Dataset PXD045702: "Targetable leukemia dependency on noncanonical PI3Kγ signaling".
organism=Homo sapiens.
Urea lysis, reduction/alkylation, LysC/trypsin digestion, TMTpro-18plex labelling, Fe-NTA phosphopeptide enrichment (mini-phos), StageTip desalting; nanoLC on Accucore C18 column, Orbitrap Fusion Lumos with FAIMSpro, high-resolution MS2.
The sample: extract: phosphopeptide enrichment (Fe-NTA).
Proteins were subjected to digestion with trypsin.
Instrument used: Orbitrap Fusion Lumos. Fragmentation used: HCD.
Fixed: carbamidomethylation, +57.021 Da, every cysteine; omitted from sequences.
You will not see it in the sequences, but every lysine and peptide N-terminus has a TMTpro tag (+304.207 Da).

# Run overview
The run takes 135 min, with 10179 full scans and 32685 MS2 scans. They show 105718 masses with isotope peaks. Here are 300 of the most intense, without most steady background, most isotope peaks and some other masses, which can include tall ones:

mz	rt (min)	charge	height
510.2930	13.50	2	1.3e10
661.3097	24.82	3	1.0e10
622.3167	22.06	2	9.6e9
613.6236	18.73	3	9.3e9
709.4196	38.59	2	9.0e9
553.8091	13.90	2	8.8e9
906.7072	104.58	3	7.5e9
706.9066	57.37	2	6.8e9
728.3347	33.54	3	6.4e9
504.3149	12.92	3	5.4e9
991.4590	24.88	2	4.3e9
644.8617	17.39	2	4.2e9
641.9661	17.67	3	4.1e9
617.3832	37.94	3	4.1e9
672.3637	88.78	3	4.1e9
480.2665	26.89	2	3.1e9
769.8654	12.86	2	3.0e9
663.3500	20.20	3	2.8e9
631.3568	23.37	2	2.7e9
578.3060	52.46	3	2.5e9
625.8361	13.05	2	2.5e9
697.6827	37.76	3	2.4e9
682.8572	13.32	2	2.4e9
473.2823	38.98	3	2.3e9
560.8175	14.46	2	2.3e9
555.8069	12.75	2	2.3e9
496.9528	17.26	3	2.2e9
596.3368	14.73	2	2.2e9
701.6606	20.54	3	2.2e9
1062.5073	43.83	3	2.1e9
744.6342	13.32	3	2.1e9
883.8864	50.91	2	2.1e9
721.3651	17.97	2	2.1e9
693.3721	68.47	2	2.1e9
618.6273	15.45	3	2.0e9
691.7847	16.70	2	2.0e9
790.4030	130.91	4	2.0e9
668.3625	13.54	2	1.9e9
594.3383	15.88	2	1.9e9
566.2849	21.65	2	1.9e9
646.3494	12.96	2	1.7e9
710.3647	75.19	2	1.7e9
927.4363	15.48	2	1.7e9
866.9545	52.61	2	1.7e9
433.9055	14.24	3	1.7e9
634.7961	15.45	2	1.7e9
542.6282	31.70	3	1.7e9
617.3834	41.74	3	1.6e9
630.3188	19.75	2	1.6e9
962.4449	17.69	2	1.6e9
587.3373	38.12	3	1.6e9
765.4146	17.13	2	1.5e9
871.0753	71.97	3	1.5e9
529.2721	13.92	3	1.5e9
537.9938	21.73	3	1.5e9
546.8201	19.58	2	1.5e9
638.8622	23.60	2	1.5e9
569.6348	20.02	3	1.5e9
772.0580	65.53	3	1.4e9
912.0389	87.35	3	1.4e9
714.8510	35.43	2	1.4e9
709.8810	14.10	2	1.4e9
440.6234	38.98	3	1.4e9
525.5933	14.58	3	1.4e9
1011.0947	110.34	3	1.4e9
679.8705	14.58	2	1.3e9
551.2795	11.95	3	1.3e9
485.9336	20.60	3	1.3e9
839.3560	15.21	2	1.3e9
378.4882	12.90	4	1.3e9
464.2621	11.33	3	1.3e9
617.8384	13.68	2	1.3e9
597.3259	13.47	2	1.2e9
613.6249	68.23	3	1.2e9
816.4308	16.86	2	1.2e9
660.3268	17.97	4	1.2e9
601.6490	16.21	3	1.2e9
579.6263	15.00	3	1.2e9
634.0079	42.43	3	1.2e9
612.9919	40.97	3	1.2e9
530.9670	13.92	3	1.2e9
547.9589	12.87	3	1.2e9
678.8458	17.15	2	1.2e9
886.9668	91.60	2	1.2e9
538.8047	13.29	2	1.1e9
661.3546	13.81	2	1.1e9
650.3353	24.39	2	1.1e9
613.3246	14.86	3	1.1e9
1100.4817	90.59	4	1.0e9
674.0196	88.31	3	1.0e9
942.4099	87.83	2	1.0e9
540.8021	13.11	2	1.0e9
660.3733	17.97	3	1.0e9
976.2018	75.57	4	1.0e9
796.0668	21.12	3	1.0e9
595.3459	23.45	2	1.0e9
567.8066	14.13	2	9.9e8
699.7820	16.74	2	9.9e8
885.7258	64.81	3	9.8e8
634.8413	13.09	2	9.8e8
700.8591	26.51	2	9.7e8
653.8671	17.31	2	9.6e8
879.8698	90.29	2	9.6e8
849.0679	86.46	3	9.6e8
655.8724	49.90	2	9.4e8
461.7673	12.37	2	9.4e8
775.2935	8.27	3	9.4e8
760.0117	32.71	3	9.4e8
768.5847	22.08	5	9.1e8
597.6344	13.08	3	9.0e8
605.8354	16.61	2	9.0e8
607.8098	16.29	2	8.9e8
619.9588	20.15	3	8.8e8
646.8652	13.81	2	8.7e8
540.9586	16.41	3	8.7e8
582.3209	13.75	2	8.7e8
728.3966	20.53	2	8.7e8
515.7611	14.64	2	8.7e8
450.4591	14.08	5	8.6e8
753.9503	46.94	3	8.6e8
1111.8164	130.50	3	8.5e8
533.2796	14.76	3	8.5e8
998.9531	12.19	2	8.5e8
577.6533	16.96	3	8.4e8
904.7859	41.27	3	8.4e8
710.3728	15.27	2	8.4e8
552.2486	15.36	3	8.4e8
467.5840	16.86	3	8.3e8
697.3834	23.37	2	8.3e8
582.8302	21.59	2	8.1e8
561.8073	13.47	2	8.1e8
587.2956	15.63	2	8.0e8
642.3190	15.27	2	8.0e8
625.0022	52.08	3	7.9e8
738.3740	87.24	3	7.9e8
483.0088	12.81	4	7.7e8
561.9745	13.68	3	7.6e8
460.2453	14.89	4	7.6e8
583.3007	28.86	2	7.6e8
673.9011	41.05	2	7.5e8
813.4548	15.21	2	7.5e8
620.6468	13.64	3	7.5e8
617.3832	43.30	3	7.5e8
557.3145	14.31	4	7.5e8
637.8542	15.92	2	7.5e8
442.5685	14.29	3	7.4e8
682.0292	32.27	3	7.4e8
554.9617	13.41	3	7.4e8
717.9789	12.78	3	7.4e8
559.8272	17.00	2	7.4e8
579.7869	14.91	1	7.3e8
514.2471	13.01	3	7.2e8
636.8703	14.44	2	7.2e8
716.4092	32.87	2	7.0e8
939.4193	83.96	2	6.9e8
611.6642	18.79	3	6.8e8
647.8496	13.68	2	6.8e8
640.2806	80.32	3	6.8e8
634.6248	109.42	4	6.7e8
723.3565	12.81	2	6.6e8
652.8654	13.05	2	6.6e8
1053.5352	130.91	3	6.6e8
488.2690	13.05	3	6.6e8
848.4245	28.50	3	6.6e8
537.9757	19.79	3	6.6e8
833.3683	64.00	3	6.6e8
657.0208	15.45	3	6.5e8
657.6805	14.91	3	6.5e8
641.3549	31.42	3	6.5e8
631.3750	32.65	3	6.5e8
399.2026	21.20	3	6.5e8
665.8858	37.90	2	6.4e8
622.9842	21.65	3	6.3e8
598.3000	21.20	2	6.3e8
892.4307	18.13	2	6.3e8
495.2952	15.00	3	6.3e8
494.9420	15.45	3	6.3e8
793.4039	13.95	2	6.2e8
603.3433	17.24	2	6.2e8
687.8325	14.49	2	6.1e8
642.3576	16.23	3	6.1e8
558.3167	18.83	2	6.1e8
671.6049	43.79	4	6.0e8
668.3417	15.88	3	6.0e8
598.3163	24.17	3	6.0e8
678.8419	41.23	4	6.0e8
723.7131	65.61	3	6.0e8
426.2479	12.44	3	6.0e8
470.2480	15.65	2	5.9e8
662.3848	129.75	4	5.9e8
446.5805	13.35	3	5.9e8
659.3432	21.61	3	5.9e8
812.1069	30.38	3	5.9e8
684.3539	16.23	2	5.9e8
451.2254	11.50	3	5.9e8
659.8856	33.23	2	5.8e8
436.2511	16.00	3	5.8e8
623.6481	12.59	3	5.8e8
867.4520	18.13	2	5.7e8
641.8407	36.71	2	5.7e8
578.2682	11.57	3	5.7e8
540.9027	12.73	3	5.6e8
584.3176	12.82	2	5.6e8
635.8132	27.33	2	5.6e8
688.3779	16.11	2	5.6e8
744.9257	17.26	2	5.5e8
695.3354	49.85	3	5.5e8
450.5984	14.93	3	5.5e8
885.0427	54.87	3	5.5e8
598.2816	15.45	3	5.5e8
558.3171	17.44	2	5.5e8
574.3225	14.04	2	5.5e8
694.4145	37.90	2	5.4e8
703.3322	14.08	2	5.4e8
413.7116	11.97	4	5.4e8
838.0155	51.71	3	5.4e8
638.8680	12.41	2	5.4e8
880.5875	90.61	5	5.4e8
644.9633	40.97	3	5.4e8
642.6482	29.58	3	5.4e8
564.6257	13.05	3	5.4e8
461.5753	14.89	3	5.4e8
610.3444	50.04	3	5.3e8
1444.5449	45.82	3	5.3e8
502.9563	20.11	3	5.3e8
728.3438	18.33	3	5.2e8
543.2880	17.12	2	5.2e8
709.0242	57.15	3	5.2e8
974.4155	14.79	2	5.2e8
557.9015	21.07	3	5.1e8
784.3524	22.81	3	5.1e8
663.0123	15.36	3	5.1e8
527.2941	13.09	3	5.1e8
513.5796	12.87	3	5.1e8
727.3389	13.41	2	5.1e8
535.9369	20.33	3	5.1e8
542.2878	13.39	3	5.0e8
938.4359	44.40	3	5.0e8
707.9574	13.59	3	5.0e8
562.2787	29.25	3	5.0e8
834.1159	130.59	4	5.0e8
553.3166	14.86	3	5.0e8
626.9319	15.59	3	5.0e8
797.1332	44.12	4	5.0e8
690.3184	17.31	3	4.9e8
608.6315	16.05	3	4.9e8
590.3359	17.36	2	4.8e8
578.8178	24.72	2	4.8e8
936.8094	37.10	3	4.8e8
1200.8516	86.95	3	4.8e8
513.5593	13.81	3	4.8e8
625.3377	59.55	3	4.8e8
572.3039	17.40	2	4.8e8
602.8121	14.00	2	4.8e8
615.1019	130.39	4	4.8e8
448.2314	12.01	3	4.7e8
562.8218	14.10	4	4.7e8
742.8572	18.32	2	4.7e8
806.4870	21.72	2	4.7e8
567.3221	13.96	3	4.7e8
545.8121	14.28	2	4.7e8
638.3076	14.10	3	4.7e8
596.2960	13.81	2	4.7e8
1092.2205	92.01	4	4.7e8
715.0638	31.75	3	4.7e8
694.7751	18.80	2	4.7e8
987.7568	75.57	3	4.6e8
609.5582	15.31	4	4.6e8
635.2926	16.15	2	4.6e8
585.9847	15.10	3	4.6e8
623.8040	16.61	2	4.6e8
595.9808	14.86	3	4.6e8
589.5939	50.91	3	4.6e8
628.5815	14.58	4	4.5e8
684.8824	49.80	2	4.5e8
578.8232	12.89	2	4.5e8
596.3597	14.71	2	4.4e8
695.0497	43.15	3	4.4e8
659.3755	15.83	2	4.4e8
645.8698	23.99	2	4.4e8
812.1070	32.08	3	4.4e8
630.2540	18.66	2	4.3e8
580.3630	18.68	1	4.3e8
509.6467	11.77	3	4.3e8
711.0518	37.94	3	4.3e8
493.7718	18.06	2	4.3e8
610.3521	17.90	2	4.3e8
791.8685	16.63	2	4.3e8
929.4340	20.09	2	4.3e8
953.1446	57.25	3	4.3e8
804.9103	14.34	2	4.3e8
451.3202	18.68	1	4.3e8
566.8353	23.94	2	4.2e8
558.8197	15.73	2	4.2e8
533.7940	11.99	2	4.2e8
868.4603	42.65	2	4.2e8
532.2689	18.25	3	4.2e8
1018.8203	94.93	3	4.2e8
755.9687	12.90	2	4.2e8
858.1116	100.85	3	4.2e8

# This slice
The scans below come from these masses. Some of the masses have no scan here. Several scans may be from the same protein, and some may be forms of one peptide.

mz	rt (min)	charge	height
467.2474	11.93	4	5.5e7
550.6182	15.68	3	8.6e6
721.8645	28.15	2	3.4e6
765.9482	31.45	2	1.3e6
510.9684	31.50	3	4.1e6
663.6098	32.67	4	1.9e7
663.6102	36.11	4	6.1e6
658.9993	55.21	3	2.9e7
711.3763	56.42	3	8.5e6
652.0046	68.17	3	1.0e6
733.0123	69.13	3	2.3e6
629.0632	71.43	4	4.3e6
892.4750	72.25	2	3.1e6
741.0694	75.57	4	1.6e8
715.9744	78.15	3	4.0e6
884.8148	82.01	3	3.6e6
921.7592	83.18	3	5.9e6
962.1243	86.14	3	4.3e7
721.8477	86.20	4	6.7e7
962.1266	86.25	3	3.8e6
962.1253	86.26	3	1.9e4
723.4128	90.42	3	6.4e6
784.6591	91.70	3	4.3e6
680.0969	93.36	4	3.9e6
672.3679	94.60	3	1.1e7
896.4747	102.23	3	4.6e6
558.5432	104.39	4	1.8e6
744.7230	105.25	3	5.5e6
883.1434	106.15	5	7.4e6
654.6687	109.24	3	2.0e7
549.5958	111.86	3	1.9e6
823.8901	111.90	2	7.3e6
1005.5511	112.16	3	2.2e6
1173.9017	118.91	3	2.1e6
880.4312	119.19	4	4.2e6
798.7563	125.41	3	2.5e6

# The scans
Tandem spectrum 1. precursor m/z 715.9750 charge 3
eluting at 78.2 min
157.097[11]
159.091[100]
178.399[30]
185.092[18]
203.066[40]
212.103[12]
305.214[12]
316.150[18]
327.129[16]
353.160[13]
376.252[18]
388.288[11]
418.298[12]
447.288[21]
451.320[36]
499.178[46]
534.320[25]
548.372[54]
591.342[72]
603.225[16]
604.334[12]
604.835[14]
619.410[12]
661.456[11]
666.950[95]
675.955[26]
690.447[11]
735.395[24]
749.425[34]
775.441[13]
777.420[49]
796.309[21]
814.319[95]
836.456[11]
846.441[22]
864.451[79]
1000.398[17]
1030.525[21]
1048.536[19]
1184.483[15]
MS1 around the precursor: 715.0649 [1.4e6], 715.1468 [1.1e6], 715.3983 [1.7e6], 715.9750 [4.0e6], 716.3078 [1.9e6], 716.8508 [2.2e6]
Annotated peaks: 376.25: b1, 447.29: b2, 534.32: b3, 591.34: b4, 777.42: b5, 864.45: b6, 1048.54: b8, 203.07: y2-H3PO4, 316.15: y3-H3PO4, 603.23: y6-H3PO4, 814.32: y8-H3PO4, 1000.40: y9-H3PO4, 1184.48: y11-H3PO4, 846.44: b6-H2O, 1030.53: b8-H2O, 749.43: a5, 836.46: a6, 157.10: int SP-CO, 185.09: int SP, 212.10: int PN, 327.13: int PND, 499.18: int PNDGD, 159.09: imm. W, 305.21: whole tag
Match: AASGWSPSWPNDGDLS[Phospho]D
Estimated probability: 99%

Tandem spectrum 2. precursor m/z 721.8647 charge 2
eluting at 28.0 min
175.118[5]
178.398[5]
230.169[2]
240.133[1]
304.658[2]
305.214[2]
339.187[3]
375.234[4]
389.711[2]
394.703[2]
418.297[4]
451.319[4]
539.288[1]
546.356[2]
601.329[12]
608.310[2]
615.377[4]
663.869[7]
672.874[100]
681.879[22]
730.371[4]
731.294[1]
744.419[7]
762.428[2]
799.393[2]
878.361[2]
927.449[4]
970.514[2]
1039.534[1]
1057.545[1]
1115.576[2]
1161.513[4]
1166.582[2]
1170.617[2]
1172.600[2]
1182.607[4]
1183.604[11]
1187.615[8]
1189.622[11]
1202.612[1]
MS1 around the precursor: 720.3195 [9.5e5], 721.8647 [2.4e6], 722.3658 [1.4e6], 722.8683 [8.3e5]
Annotated peaks: 175.12: y1, 375.23: y3, 601.33: y5, 730.37: y6, 418.30: b1, 546.36: b2, 799.39: y7-H3PO4, 927.45: y8-H3PO4, 615.38: b3-H3PO4, 744.42: b4-H3PO4, 970.51: b6-H3PO4, 1057.55: b7-H3PO4, 672.87: parent-H3PO4++, 305.21: whole tag
Match: LQS[Phospho]EPESIR
Estimated probability: 99%

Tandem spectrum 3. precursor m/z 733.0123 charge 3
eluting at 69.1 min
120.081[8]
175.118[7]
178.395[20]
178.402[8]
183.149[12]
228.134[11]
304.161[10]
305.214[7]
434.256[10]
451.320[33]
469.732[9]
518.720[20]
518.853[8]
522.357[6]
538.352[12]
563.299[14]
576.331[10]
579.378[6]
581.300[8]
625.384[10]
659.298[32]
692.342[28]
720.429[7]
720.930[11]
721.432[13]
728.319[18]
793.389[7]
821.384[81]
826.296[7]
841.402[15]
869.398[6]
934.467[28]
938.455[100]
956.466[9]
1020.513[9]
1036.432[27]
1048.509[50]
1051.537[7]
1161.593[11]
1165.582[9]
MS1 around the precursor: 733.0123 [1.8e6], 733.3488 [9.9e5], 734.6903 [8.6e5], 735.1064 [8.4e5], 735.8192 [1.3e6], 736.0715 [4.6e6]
Annotated peaks: 175.12: y1, 304.16: y2, 659.30: y5, 826.30: y6, 1036.43: y8, 518.72: y8++, 434.26: b1, 563.30: b2, 692.34: b3, 821.38: b4, 934.47: b5, 1048.51: b6, 1161.59: b7, 728.32: y6-H3PO4, 841.40: y7-H3PO4, 938.46: y8-H3PO4, 469.73: y8-H3PO4++, 1051.54: y9-H3PO4, 1165.58: y10-H3PO4, 793.39: a4, 1020.51: a6, 228.13: int LN, 305.21: whole tag
Match: EEEELNLPIS[Phospho]PEEER
Estimated probability: 99%

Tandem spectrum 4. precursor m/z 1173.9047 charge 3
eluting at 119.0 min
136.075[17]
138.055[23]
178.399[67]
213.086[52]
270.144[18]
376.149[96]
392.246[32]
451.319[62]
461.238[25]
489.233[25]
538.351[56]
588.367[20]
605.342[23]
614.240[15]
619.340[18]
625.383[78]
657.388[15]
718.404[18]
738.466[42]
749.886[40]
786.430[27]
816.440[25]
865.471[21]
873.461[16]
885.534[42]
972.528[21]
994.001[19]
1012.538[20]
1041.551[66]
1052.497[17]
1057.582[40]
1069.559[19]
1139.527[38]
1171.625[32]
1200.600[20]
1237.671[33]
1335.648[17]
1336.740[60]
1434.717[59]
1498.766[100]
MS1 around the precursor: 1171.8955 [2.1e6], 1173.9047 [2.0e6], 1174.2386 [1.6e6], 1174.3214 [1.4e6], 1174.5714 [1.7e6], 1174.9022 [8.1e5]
Annotated peaks: 451.32: y1, 538.35: y2, 625.38: y3, 738.47: y4, 885.53: y5, 1057.58: y7, 1171.63: y8, 1498.77: y11, 749.89: y11++, 994.00: y15++, 392.25: b1, 588.37: b3, 657.39: b4-H3PO4, 786.43: b5-H3PO4, 873.46: b6-H3PO4, 972.53: b7-H3PO4, 1052.50: b7-H2O, 1139.53: b8-H3PO4, 1335.65: b10-H3PO4, 1434.72: b11-H3PO4, 213.09: int PD, 376.15: int PDY, 489.23: int PDYL, 614.24: int PTENGD, 136.08: imm. Y
Match: SPVS[Phospho]ESVS[Phospho]PVVPDYLPTENGDFLSSK via the M+1 peak
Estimated probability: 80%
Alternatives: SPVSES[Phospho]VS[Phospho]PVVPDYLPTENGDFLSSK via the M+1 peak, 15%
These differ only in where the modification sits.

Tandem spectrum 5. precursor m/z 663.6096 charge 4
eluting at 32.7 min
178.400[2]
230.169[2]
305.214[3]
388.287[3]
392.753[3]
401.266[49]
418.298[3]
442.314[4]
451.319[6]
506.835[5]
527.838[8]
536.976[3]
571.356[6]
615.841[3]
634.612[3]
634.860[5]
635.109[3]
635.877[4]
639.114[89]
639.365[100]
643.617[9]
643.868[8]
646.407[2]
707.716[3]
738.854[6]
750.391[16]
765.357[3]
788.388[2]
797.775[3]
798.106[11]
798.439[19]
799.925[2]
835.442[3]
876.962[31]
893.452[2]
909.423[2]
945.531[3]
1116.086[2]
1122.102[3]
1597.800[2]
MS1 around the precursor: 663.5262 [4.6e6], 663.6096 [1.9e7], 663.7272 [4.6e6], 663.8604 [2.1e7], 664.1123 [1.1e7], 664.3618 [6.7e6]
Annotated peaks: 451.32: y1, 401.27: y4++, 418.30: b1, 945.53: b6, 615.84: b8++, 750.39: b11++, 799.93: b12++, 835.44: b13++, 392.75: y4-NH3++, 527.84: y7-H3PO4++, 876.96: b14-H3PO4++, 639.11: parent-H3PO4++++, 305.21: whole tag, 639.37: parent-H3PO4++++ iso1
Match: IGQQVDREPGDVAT[Phospho]PPRK
Estimated probability: 90%

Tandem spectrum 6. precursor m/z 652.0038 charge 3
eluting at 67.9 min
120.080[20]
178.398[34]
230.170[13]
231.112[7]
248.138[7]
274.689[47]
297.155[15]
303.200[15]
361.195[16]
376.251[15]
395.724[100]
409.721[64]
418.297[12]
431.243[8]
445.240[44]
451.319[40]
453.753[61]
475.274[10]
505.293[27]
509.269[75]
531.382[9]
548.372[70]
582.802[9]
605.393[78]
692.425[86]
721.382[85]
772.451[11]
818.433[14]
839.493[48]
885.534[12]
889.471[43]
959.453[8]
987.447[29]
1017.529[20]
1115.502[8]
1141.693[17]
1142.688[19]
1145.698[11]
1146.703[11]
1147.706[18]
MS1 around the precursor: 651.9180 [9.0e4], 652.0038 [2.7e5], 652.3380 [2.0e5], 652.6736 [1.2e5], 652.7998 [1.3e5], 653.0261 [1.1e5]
Annotated peaks: 451.32: y1, 548.37: y2, 274.69: y2++, 605.39: y3, 303.20: y3++, 692.43: y4, 839.49: y5, 376.25: b1, 505.29: b2, 987.45: b6, 1115.50: b7, 475.27: y6-H2O++, 721.38: b4-H3PO4, 818.43: b5-H3PO4, 889.47: b6-H3PO4, 1017.53: b7-H3PO4, 959.45: a6, 297.16: int PAQ, 120.08: imm. F
Match: AEFS[Phospho]PAQFSGPK
Estimated probability: 99%

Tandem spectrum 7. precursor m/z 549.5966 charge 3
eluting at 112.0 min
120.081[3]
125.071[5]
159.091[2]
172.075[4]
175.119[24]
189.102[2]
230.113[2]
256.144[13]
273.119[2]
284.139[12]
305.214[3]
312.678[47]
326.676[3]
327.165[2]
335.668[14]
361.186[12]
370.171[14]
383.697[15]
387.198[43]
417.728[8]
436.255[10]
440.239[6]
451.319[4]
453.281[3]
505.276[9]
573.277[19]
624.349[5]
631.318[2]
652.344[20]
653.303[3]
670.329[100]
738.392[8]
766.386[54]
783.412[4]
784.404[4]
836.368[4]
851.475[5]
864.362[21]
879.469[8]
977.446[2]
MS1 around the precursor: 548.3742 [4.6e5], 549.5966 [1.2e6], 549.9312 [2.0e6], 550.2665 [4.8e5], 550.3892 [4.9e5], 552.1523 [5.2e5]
Annotated peaks: 175.12: y1, 387.20: y3, 573.28: y4, 670.33: y5, 335.67: y5++, 783.41: y6, 436.26: b1, 864.36: b4, 977.45: b5, 273.12: y2-NH3, 370.17: y3-NH3, 653.30: y5-NH3, 383.70: y6-NH3++, 505.28: b2-H3PO4, 652.34: b3-H3PO4, 766.39: b4-H3PO4, 879.47: b5-H3PO4, 836.37: a4, 256.14: int PW-CO, 284.14: int PW, 120.08: imm. F, 159.09: imm. W, 305.21: whole tag
Match: MS[Phospho]FNLPWPDR
Estimated probability: 99%

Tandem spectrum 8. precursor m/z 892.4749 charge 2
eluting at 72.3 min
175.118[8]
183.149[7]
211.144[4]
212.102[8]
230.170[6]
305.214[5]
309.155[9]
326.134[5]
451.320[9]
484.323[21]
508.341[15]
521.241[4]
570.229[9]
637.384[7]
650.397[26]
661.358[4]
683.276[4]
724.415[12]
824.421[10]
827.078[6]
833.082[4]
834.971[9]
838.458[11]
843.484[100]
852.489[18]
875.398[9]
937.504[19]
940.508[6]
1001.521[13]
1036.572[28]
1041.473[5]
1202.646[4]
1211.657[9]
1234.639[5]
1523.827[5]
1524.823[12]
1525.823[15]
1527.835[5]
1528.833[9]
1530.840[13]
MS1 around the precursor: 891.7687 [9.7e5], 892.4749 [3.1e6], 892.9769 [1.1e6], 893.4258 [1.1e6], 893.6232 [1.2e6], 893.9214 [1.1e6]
Annotated peaks: 175.12: y1, 484.32: y4, 661.36: b3, 824.42: b4, 937.50: b5, 1036.57: b6, 650.40: y6-H3PO4, 1202.65: b8-H3PO4, 843.48: parent-H3PO4++, 305.21: whole tag
Match: NQNYLVPS[Phospho]PVLR
Estimated probability: 99%

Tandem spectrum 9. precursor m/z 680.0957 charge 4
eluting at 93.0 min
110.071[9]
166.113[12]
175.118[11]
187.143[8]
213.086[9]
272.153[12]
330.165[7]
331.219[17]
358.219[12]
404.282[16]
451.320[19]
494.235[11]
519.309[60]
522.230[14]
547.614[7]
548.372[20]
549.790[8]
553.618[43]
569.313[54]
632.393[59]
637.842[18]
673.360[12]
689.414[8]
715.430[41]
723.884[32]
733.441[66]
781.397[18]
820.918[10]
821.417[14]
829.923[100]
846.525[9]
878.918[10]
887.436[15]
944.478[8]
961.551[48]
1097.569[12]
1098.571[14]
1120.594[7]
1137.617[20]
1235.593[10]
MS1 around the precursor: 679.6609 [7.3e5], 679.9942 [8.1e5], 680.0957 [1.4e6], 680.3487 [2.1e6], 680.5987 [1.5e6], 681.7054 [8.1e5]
Annotated peaks: 175.12: y1, 331.22: y2, 166.11: y2++, 272.15: y4++, 1235.59: y10, 878.92: y15++, 404.28: b1, 519.31: b2, 632.39: b3, 733.44: b4, 846.53: b5, 961.55: b6, 1137.62: y10-H3PO4, 569.31: y10-H3PO4++, 637.84: y11-H3PO4++, 673.36: y12-H3PO4++, 723.88: y13-H3PO4++, 829.92: y15-H3PO4++, 887.44: y16-H3PO4++, 715.43: b4-H2O, 213.09: int DP, 330.17: int DLT, 522.23: int PDTAH, 110.07: imm. H
Match: VDLTLDPDTAHPALMLS[Phospho]PDRR
Estimated probability: 99%

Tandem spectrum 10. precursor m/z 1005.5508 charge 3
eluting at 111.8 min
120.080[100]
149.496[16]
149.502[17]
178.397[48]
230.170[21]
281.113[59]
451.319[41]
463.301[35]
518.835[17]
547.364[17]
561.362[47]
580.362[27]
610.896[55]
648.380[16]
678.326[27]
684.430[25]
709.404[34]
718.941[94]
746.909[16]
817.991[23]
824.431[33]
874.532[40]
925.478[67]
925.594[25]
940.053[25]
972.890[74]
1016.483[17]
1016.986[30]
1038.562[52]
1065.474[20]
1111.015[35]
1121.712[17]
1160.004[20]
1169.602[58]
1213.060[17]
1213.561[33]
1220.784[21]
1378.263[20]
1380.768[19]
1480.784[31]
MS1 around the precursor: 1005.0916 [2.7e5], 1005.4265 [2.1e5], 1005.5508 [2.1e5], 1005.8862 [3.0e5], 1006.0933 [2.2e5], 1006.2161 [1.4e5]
Annotated peaks: 451.32: y1, 580.36: y2, 709.40: y3, 824.43: y4, 925.48: y5, 1038.56: y6, 1169.60: y7, 1480.78: y10, 925.59: b3, 463.30: b3++, 1121.71: b5, 561.36: b5++, 1220.78: b6, 610.90: b6++, 684.43: b7++, 718.94: b8-H3PO4++, 817.99: b10-H3PO4++, 874.53: b11-H3PO4++, 940.05: b12-H3PO4++, 972.89: parent-H3PO4+++, 120.08: imm. F
Match: STKPVVFS[Phospho]PTLMLTDEEK
Estimated probability: 99%

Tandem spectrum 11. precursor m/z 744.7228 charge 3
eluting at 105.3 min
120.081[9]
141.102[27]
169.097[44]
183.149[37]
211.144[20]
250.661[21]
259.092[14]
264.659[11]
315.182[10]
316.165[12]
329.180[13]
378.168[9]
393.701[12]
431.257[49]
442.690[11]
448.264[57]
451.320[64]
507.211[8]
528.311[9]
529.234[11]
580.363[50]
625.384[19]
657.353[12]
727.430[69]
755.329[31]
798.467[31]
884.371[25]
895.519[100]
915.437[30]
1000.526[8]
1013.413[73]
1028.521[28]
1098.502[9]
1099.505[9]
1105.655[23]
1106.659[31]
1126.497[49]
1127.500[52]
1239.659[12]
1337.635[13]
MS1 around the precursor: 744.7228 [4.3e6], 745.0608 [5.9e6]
Annotated peaks: 451.32: y1, 580.36: y2, 727.43: y3, 798.47: y4, 895.52: y5, 448.26: y5++, 1105.66: y7, 529.23: b2, 755.33: b4, 884.37: b5, 1013.41: b6, 1126.50: b7, 431.26: b2-H3PO4, 528.31: b3-H3PO4, 657.35: b4-H3PO4, 915.44: b6-H3PO4, 1028.52: b7-H3PO4, 1098.50: a7, 141.10: int PA-CO, 169.10: int PA, 183.15: int LP-CO, 211.14: int LP, 259.09: int EE, 316.17: int PAF, 120.08: imm. F, 1099.51: a7 iso1, 1106.66: y7 iso1, 1127.50: b7 iso1
Match: GS[Phospho]PEEELPLPAFEK via the M+1 peak
Estimated probability: 90%

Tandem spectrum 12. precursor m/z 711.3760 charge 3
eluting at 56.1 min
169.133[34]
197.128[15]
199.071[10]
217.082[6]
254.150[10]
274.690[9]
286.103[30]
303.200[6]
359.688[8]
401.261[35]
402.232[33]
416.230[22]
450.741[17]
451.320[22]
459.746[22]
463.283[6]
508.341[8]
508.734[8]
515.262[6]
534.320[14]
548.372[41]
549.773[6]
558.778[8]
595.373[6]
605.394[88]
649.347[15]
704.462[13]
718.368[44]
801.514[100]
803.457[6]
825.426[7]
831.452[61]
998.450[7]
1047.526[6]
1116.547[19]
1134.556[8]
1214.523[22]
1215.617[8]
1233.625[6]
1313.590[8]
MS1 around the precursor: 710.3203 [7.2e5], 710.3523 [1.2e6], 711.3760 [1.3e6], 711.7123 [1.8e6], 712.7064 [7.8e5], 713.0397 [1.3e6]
Annotated peaks: 451.32: y1, 548.37: y2, 274.69: y2++, 605.39: y3, 303.20: y3++, 704.46: y4, 801.51: y5, 401.26: y5++, 463.28: b2, 534.32: b3, 649.35: b4, 718.37: b5-H3PO4, 831.45: b6-H3PO4, 998.45: b7-H2O, 1047.53: b8-H3PO4, 1134.56: b9-H3PO4, 1214.52: b9-H2O, 1233.63: b10-H3PO4, 1313.59: b10-H2O, 169.13: int VP-CO, 197.13: int VP, 199.07: int SE-H2O, 217.08: int SE, 254.15: int PVG
Match: SAADS[Phospho]ISESVPVGPK
Estimated probability: 99%

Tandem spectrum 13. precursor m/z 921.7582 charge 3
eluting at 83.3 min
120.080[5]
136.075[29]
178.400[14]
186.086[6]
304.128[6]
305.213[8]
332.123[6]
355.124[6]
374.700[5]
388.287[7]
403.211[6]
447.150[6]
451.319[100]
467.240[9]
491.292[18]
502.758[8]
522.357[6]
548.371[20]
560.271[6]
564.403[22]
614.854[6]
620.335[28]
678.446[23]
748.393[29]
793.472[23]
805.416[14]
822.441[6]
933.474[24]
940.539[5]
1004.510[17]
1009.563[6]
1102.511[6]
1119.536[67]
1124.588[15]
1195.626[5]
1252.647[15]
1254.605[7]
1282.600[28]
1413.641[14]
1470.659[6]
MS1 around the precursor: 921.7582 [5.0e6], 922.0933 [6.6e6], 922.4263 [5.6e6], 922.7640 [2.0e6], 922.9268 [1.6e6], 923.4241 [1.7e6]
Annotated peaks: 451.32: y1, 564.40: y2, 678.45: y3, 793.47: y4, 940.54: y5, 491.29: b1, 620.34: b2, 748.39: b3, 805.42: b4, 933.47: b5, 1004.51: b6, 1119.54: b7, 1282.60: b8, 1413.64: b9, 1470.66: b10, 1009.56: y6-H3PO4, 1124.59: y7-H3PO4, 1195.63: y8-H3PO4, 1252.65: y9-H3PO4, 1102.51: b7-NH3, 1254.61: a8, 186.09: int QG, 120.08: imm. F, 136.08: imm. Y, 305.21: whole tag
Match: WEQGQADYMGADS[Phospho]FDNIK
Estimated probability: 99%

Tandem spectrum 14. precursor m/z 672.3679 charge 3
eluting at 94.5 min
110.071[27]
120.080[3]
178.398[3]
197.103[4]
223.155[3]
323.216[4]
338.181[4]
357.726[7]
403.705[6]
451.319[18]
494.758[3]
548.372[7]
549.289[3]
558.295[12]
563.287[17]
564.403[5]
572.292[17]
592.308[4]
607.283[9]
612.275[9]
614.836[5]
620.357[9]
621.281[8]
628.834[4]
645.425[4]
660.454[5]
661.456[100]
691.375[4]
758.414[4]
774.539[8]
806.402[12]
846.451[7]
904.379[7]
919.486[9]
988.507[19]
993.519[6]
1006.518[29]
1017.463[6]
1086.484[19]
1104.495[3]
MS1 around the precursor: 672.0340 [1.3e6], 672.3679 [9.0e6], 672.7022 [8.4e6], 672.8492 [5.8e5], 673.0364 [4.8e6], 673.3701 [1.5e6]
Annotated peaks: 451.32: y1, 564.40: y2, 661.46: y3, 774.54: y4, 904.38: b5, 1017.46: b6, 1104.50: b7, 621.28: b8++, 592.31: b3-H3PO4, 691.38: b4-H3PO4, 806.40: b5-H3PO4, 919.49: b6-H3PO4, 1006.52: b7-H3PO4, 1086.48: b7-H2O, 572.29: b8-H3PO4++, 612.28: b8-H2O++, 628.83: b9-H3PO4++, 338.18: int LSH, 110.07: imm. H
Match: S[Phospho]MSVDLSHIPLK
Estimated probability: 75%
Alternatives: SMS[Phospho]VDLSHIPLK, 20%
These differ only in where the modification sits.

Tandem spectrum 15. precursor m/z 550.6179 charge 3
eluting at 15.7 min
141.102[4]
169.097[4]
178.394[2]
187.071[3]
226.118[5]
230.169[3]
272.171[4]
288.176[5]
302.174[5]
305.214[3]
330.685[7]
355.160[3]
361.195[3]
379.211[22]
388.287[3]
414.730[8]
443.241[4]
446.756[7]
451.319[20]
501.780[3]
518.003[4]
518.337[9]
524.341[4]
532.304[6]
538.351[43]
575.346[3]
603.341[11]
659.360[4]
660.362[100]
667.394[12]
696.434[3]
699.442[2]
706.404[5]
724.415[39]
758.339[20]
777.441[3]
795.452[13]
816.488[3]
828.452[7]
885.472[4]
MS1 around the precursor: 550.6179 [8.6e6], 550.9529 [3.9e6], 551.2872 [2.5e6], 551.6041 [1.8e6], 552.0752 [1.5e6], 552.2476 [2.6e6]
Annotated peaks: 451.32: y1, 538.35: y2, 667.39: y3, 724.42: y4, 795.45: y5, 446.76: y6++, 758.34: b5, 706.40: y4-H2O, 777.44: y5-H2O, 501.78: y8-H2O++, 532.30: b3-H3PO4, 603.34: b4-H3PO4, 660.36: b5-H3PO4, 828.45: b7-H3PO4, 885.47: b8-H3PO4, 141.10: int PA-CO, 169.10: int PA, 187.07: int GE, 226.12: int AGP, 355.16: int PAGE, 305.21: whole tag
Match: S[Phospho]ASAGPAGESK
Estimated probability: 55%
Alternatives: SAS[Phospho]AGPAGESK, 40%
These differ only in where the modification sits.

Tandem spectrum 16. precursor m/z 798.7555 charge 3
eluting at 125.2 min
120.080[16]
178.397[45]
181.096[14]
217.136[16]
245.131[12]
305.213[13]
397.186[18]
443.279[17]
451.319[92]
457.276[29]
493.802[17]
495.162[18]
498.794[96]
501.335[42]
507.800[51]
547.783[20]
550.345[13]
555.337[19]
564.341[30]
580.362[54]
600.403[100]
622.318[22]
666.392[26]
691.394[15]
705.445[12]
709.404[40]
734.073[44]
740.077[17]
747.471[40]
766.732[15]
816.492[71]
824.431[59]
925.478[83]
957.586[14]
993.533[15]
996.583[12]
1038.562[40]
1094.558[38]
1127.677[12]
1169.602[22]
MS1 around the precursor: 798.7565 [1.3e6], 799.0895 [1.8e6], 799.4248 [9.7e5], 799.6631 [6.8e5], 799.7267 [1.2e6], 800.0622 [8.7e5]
Relative to scan 10, this peptide measures about 620.39 Da lighter. Shared peaks include that scan's y1, y2, y3, y4, y5, y6 and y7. Moved by the same mass: that scan's b5 to 501.34 (b2 here), b6 to 600.40 (b3 here).
Annotated peaks: 451.32: y1, 580.36: y2, 709.40: y3, 824.43: y4, 925.48: y5, 1038.56: y6, 1169.60: y7, 501.34: b2, 600.40: b3, 747.47: b4, 691.39: y3-H2O, 816.49: b5-H3PO4, 1094.56: b7-H2O, 1127.68: b8-H3PO4, 217.14: int LM-CO, 245.13: int LM, 120.08: imm. F, 305.21: whole tag
Match: PVVFS[Phospho]PTLMLTDEEK
Estimated probability: 99%

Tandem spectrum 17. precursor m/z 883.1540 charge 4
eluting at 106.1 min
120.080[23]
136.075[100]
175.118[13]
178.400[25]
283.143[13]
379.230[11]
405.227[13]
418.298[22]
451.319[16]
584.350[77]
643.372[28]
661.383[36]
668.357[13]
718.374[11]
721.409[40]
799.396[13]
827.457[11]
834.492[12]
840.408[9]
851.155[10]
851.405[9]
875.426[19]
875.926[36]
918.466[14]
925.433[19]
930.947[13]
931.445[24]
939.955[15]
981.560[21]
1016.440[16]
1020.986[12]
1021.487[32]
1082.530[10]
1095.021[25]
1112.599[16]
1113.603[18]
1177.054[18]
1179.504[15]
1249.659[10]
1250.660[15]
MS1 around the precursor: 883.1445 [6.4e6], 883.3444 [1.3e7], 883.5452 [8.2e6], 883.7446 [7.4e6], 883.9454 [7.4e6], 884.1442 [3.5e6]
Annotated peaks: 175.12: y1, 584.35: y5, 721.41: y6, 834.49: y7, 981.56: y8, 1112.60: y9, 1249.66: y10, 875.43: y15++, 1020.99: y17++, 418.30: b1, 1016.44: b6, 1179.50: b7, 930.95: y16-NH3++, 661.38: b4-H3PO4, 918.47: b6-H3PO4, 120.08: imm. F, 136.08: imm. Y, 875.93: y15++ iso1, 931.45: y16-NH3++ iso1, 1113.60: y9 iso1, 1250.66: y10 iso1
Match: LSSS[Phospho]PCYYFYQAEDGQHMFLHPVNVR
Estimated probability: 50%
Alternatives: LSS[Phospho]SPCYYFYQAEDGQHMFLHPVNVR, 30%; LS[Phospho]SSPCYYFYQAEDGQHMFLHPVNVR, 15%
These differ only in where the modification sits.

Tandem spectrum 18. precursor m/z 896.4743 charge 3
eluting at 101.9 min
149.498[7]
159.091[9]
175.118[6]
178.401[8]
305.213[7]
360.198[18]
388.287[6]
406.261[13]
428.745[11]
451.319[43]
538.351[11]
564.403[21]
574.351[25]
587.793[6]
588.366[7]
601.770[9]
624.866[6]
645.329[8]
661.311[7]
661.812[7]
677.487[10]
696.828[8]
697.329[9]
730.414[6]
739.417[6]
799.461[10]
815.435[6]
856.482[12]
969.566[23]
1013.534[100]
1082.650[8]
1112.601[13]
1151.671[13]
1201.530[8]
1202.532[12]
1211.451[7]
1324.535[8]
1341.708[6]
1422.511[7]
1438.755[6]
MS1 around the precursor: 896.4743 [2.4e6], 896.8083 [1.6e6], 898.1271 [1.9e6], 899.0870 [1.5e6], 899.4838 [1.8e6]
Annotated peaks: 175.12: y1, 360.20: y3, 645.33: y6, 815.44: y8, 1013.53: y10, 1112.60: y11, 1341.71: y13, 1438.76: y14, 406.26: b1, 574.35: b3, 799.46: b5, 856.48: b6, 969.57: b7, 1082.65: b8, 1151.67: b9-H3PO4, 305.21: whole tag
Match: TPAPQGLLS[Phospho]PTQVPTGLGLDGQR
Estimated probability: 99%

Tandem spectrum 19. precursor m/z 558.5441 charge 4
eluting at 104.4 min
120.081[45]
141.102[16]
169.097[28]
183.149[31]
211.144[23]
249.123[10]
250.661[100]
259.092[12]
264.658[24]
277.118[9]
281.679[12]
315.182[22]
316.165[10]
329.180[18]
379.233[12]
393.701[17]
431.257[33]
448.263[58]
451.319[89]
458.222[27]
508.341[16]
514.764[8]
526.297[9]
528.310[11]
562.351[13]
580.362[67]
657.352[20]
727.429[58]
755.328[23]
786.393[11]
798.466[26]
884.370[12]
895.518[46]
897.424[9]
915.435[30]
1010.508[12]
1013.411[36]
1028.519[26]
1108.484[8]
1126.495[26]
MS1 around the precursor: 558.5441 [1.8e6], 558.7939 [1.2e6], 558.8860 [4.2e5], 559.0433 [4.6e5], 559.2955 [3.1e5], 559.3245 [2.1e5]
Annotated peaks: 451.32: y1, 580.36: y2, 727.43: y3, 798.47: y4, 895.52: y5, 448.26: y5++, 755.33: b4, 884.37: b5, 1013.41: b6, 1126.50: b7, 562.35: y2-H2O, 281.68: y2-H2O++, 431.26: b2-H3PO4, 528.31: b3-H3PO4, 657.35: b4-H3PO4, 786.39: b5-H3PO4, 915.44: b6-H3PO4, 1028.52: b7-H3PO4, 1108.48: b7-H2O, 141.10: int PA-CO, 169.10: int PA, 183.15: int LP-CO, 211.14: int LP, 249.12: int FE-CO, 259.09: int EE, 277.12: int FE, 316.17: int PAF, 379.23: int PLPA, 120.08: imm. F
Match: GS[Phospho]PEEELPLPAFEK
Estimated probability: 99%

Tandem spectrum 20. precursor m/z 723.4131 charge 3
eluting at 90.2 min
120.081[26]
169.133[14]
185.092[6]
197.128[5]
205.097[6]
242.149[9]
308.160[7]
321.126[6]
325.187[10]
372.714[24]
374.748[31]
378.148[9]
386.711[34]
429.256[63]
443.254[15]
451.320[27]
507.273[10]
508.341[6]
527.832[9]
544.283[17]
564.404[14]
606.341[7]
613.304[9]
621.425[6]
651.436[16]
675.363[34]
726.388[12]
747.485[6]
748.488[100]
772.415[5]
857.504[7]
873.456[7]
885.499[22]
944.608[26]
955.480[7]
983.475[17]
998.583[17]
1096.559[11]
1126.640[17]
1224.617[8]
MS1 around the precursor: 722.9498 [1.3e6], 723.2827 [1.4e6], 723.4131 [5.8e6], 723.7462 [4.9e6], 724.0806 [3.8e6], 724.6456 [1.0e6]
Annotated peaks: 451.32: y1, 564.40: y2, 651.44: y3, 748.49: y4, 374.75: y4++, 944.61: y6, 507.27: b2, 606.34: b3, 983.48: b6, 1096.56: b7, 1224.62: b8, 527.83: y7-H2O++, 675.36: b4-H3PO4, 772.42: b5-H3PO4, 885.50: b6-H3PO4, 998.58: b7-H3PO4, 1126.64: b8-H3PO4, 955.48: a6, 169.13: int PV-CO, 185.09: int PS, 197.13: int PV, 242.15: int IQ, 325.19: int QPV
Match: SDVS[Phospho]PIIQPVPSIK
Estimated probability: 99%

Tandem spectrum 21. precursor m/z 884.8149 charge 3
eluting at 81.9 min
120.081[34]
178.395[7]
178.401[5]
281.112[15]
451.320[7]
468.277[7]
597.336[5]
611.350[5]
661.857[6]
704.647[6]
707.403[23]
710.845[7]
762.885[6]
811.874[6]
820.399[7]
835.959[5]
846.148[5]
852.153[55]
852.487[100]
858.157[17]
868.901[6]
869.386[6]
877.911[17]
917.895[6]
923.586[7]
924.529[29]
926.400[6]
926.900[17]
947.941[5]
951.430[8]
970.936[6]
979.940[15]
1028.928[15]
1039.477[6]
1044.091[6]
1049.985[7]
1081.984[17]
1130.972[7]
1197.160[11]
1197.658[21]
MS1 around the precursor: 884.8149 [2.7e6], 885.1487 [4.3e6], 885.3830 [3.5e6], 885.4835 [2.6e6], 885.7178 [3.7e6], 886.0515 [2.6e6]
Annotated peaks: 451.32: y1, 923.59: y5, 924.53: y14++, 468.28: b1, 1044.09: y17-H3PO4++, 707.40: b4-H3PO4, 852.15: parent-H3PO4+++, 852.49: parent-H3PO4+++ iso1
Match: YGLS[Phospho]PGPVTESTRPVYLK
Estimated probability: 60%

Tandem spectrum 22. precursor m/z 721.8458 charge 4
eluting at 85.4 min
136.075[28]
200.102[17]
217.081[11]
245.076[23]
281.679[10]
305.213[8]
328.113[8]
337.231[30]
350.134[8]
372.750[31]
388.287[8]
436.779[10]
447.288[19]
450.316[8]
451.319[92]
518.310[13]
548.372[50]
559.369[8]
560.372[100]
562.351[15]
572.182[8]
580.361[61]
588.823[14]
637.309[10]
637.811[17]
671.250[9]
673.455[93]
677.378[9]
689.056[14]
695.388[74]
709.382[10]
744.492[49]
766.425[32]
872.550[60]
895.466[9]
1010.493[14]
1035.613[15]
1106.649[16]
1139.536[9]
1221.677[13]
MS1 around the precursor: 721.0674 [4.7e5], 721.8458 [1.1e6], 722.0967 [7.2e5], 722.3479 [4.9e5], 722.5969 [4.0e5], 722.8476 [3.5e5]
Annotated peaks: 451.32: y1, 580.36: y2, 695.39: y3, 766.43: y4, 895.47: y5, 1010.49: y6, 1139.54: y7, 447.29: b2, 560.37: b3, 673.46: b4, 744.49: b5, 872.55: b6, 1035.61: b7, 1106.65: b8, 1221.68: b9, 562.35: y2-H2O, 281.68: y2-H2O++, 677.38: y3-H2O, 200.10: int AQ, 217.08: int DE-CO, 245.08: int DE, 350.13: int YAD, 136.08: imm. Y, 305.21: whole tag
Match: AALLAQYADVT[Phospho]DEEDEADEK
Estimated probability: 99%

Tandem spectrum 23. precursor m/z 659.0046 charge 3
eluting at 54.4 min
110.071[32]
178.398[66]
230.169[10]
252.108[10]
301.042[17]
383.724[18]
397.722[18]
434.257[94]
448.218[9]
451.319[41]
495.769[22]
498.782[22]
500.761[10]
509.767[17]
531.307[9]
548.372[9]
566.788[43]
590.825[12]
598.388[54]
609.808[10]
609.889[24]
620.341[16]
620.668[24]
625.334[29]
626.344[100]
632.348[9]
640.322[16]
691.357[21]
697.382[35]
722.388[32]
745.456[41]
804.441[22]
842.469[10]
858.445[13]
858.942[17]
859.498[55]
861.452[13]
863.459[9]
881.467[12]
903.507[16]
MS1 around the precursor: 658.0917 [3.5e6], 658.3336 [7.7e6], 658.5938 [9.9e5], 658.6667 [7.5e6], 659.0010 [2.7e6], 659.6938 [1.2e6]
Annotated peaks: 451.32: y1, 598.39: y2, 745.46: y3, 859.50: y4, 498.78: y5++, 590.83: y7++, 434.26: b1, 531.31: b2, 842.47: y4-NH3, 625.33: y8-H3PO4++, 722.39: y10-H3PO4++, 697.38: b4-H3PO4, 881.47: b6-H3PO4, 509.77: b7-H3PO4++, 566.79: b8-H3PO4++, 640.32: b9-H3PO4++, 626.34: parent-H3PO4+++, 252.11: int HN, 110.07: imm. H
Match: EPPS[Phospho]PSHNFFK
Estimated probability: 99%

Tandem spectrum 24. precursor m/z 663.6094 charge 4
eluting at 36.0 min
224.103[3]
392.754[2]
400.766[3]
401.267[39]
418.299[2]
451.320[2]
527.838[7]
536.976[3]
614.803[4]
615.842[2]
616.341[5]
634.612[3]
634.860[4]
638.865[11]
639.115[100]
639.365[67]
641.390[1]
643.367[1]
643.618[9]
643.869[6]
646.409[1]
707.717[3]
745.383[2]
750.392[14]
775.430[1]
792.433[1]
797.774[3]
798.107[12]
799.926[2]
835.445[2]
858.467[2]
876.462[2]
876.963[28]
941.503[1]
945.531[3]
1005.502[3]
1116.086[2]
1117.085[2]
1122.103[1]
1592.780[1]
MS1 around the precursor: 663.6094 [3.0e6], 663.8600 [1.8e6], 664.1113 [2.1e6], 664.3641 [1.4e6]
The same precursor as scan 5, but 3 min later. Recurring here: that scan's b1, b6, b8++, b11++, b12++, b13++, y1 and y4++.
Annotated peaks: 451.32: y1, 401.27: y4++, 745.38: y17+++, 418.30: b1, 945.53: b6, 615.84: b8++, 750.39: b11++, 799.93: b12++, 835.45: b13++, 392.75: y4-NH3++, 527.84: y7-H3PO4++, 876.96: b14-H3PO4++, 639.12: parent-H3PO4++++, 639.37: parent-H3PO4++++ iso1
Match: IGQQVDREPGDVAT[Phospho]PPRK
Estimated probability: 90%

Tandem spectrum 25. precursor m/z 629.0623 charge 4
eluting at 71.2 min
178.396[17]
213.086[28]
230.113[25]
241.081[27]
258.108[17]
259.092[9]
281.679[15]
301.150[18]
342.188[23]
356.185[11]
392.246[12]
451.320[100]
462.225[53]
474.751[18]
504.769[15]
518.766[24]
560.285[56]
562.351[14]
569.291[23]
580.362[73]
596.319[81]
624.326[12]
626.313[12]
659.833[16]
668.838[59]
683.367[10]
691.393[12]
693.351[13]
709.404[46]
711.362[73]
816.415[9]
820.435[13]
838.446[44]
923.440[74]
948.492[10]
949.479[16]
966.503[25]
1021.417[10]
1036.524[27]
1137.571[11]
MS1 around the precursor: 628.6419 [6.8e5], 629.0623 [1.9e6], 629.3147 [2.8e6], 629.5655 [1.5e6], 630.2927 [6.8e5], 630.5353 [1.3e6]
Annotated peaks: 451.32: y1, 580.36: y2, 709.40: y3, 838.45: y4, 966.50: y5, 392.25: b1, 1021.42: b6, 562.35: y2-H2O, 281.68: y2-H2O++, 691.39: y3-H2O, 820.44: y4-H2O, 948.49: y5-H2O, 949.48: y5-NH3, 474.75: y5-H2O++, 624.33: b3-H3PO4, 711.36: b4-H3PO4, 923.44: b6-H3PO4, 1036.52: b7-H3PO4, 1137.57: b8-H3PO4, 213.09: int PD, 230.11: int TQ, 241.08: int EE-H2O, 258.11: int QE, 259.09: int EE, 301.15: int TQA, 626.31: int PDITQA
Match: SYS[Phospho]SPDITQAIQEEEK
Estimated probability: 50%
Alternatives: SYSS[Phospho]PDITQAIQEEEK, 45%
These differ only in where the modification sits.

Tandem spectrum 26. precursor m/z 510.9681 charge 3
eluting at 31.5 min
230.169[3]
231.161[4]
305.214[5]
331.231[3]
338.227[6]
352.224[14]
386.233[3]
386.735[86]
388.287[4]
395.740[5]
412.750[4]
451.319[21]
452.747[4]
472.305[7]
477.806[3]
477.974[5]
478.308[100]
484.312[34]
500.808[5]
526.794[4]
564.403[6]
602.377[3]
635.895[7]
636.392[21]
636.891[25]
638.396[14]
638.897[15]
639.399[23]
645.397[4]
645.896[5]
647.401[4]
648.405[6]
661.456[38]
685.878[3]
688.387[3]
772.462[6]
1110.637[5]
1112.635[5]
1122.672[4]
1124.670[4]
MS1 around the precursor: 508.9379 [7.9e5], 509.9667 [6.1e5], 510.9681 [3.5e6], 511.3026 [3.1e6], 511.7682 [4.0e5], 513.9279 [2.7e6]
Annotated peaks: 451.32: y1, 564.40: y2, 661.46: y3, 331.23: y3++, 231.16: b1++, 352.22: b3++, 526.79: y6-H2O++, 772.46: b4-H3PO4, 386.74: b4-H3PO4++, 478.31: parent-H3PO4+++, 305.21: whole tag
Match: RIES[Phospho]PLK
Estimated probability: 98%

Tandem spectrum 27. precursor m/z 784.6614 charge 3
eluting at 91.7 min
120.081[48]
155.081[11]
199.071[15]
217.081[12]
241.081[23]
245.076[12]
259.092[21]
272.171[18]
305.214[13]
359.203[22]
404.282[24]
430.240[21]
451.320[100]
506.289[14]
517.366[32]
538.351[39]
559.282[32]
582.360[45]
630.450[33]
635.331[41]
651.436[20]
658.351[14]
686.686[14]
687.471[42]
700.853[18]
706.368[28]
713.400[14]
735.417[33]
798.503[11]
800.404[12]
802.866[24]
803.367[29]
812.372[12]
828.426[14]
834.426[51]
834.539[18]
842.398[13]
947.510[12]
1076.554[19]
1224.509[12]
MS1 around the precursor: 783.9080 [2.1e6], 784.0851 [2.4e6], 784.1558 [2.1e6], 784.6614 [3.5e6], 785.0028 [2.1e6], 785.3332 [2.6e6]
Annotated peaks: 272.17: y2, 359.20: y3, 430.24: y4, 559.28: y5, 658.35: y6, 404.28: b1, 517.37: b2, 630.45: b3, 687.47: b4, 834.54: b5, 842.40: y8-H3PO4, 120.08: imm. F, 305.21: whole tag
Match: VLLGFS[Phospho]S[Phospho]DES[Phospho]DVEASPR
Estimated probability: 95%

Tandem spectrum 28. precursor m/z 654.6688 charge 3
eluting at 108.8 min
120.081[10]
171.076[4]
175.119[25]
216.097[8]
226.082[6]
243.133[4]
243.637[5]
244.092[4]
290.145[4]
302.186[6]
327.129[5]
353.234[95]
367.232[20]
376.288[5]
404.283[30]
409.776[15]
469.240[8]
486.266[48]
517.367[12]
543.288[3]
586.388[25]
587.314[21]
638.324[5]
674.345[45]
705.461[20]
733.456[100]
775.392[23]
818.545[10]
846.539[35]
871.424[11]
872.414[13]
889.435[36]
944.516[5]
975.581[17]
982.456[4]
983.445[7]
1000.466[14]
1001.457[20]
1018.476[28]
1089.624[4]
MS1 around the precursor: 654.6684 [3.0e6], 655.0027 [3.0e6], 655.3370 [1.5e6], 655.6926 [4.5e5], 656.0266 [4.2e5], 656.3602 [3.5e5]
Annotated peaks: 175.12: y1, 290.15: y2, 486.27: y4, 243.64: y4++, 587.31: y5, 674.35: y6, 775.39: y7, 889.44: y8, 1018.48: y9, 404.28: b1, 517.37: b2, 944.52: b5, 469.24: y4-NH3, 871.42: y8-H2O, 872.41: y8-NH3, 1000.47: y9-H2O, 1001.46: y9-NH3, 586.39: b3-H3PO4, 733.46: b4-H3PO4, 846.54: b5-H3PO4, 975.58: b6-H3PO4, 1089.62: b7-H3PO4, 376.29: a1, 216.10: int NT, 226.08: int EN-H2O, 243.13: int IE, 244.09: int EN, 120.08: imm. F
Match: VIS[Phospho]FIENTSTPVDR
Estimated probability: 99%

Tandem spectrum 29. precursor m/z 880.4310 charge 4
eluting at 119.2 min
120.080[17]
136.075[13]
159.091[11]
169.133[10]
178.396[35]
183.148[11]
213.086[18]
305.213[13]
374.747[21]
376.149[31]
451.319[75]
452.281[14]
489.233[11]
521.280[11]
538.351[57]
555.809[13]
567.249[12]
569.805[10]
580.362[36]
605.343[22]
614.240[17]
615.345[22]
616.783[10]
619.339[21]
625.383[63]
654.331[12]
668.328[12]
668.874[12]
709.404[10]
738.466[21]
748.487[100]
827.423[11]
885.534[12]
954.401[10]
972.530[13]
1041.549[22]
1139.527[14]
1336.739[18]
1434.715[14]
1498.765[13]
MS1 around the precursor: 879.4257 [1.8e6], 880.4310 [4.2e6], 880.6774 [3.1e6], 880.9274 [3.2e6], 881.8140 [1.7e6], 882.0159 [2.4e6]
Annotated peaks: 451.32: y1, 538.35: y2, 625.38: y3, 738.47: y4, 885.53: y5, 1498.77: y11, 668.33: b3, 972.53: b7-H3PO4, 1139.53: b8-H3PO4, 1434.72: b11-H3PO4, 376.15: int PDY, 489.23: int PDYL, 614.24: int PTENGD, 120.08: imm. F, 136.08: imm. Y, 305.21: whole tag
Match: S[Phospho]PVSESVS[Phospho]PVVPDYLPTENGDFLSSK
Estimated probability: 60%
Alternatives: SPVS[Phospho]ESVS[Phospho]PVVPDYLPTENGDFLSSK, 15%; SPVSES[Phospho]VS[Phospho]PVVPDYLPTENGDFLSSK, 10%
These differ only in where the modification sits.

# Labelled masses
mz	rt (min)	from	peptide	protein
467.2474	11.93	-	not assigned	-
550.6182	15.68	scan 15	S[Phospho]ASAGPAGESK (site uncertain)	RNF10
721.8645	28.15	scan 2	LQS[Phospho]EPESIR	CLTA
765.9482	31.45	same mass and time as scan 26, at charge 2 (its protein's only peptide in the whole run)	RIES[Phospho]PLK	RAE1 (rests on one peptide)
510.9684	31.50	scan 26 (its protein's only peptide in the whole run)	RIES[Phospho]PLK	RAE1 (rests on one peptide)
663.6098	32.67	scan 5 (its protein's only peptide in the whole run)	IGQQVDREPGDVAT[Phospho]PPRK	ORC6 (rests on one peptide)
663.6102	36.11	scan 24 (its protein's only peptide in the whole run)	IGQQVDREPGDVAT[Phospho]PPRK	ORC6 (rests on one peptide)
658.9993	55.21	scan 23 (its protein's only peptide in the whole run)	EPPS[Phospho]PSHNFFK	SCMH1 (rests on one peptide)
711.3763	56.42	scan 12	SAADS[Phospho]ISESVPVGPK	USP5
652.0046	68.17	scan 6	AEFS[Phospho]PAQFSGPK	RNF10
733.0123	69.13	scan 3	EEEELNLPIS[Phospho]PEEER	TJAP1
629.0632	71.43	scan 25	SYS[Phospho]SPDITQAIQEEEK (site uncertain)	USP8
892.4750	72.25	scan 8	NQNYLVPS[Phospho]PVLR	ZNF639
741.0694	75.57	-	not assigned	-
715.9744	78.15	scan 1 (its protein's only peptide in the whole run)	AASGWSPSWPNDGDLS[Phospho]D	FGD2 (rests on one peptide)
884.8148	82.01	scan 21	YGLS[Phospho]PGPVTESTRPVYLK (uncertain)	LEMD3, if the peptide is right
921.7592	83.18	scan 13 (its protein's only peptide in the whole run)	WEQGQADYMGADS[Phospho]FDNIK	GYG1 (rests on one peptide)
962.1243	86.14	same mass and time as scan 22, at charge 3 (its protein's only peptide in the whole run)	AALLAQYADVT[Phospho]DEEDEADEK	CCDC43 (rests on one peptide)
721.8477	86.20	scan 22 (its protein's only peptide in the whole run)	AALLAQYADVT[Phospho]DEEDEADEK	CCDC43 (rests on one peptide)
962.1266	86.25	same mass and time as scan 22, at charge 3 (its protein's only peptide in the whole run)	AALLAQYADVT[Phospho]DEEDEADEK	CCDC43 (rests on one peptide)
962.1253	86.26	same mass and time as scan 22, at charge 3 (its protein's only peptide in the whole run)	AALLAQYADVT[Phospho]DEEDEADEK	CCDC43 (rests on one peptide)
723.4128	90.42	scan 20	SDVS[Phospho]PIIQPVPSIK	USP8
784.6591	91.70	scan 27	VLLGFS[Phospho]S[Phospho]DES[Phospho]DVEASPR	LEMD3
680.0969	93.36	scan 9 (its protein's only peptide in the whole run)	VDLTLDPDTAHPALMLS[Phospho]PDRR	TRIM41 (rests on one peptide)
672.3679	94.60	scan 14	S[Phospho]MSVDLSHIPLK (site uncertain)	BLTP3B
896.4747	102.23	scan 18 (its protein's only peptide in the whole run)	TPAPQGLLS[Phospho]PTQVPTGLGLDGQR	CABLES2 (rests on one peptide)
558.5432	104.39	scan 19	GS[Phospho]PEEELPLPAFEK	TJAP1
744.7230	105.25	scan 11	GS[Phospho]PEEELPLPAFEK via the M+1 peak	TJAP1
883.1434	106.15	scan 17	LSSS[Phospho]PCYYFYQAEDGQHMFLHPVNVR (site uncertain)	RNF10
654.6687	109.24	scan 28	VIS[Phospho]FIENTSTPVDR	TBC1D23
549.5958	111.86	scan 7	MS[Phospho]FNLPWPDR	TBC1D23
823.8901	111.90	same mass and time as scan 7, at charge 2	MS[Phospho]FNLPWPDR	TBC1D23
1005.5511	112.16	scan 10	STKPVVFS[Phospho]PTLMLTDEEK	USP8
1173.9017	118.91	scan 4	SPVS[Phospho]ESVS[Phospho]PVVPDYLPTENGDFLSSK via the M+1 peak (site uncertain)	BLTP3B
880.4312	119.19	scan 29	S[Phospho]PVSESVS[Phospho]PVVPDYLPTENGDFLSSK (site uncertain)	BLTP3B
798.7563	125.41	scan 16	PVVFS[Phospho]PTLMLTDEEK	USP8

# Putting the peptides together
- Scans 3, 11 and 19: 2 peptides of Tight junction-associated protein 1 (TJAP1, Q5JTD0). These scans cover residues 299-312 and 482-496 of its 557 residues.
- Scans 4, 14 and 29: 2 peptides of Bridge-like lipid transfer protein family member 3B (BLTP3B, A0JNW5). These scans cover residues 884-909 and 933-944 of its 1464 residues.
- Scans 6, 15 and 17: 3 peptides of E3 ubiquitin-protein ligase RNF10 (RNF10, Q8N5U6). These scans cover residues 39-49, 125-136 and 500-525 of its 811 residues.
- Scans 7 and 28: 2 peptides of TBC1 domain family member 23 (TBC1D23, Q9NUY8). These scans cover residues 505-528 of its 699 residues.
- Scans 10, 16, 20 and 25: 4 peptides of Ubiquitin carboxyl-terminal hydrolase 8 (USP8, P40818). These scans cover residues 389-402, 445-462 and 716-731 of its 1118 residues.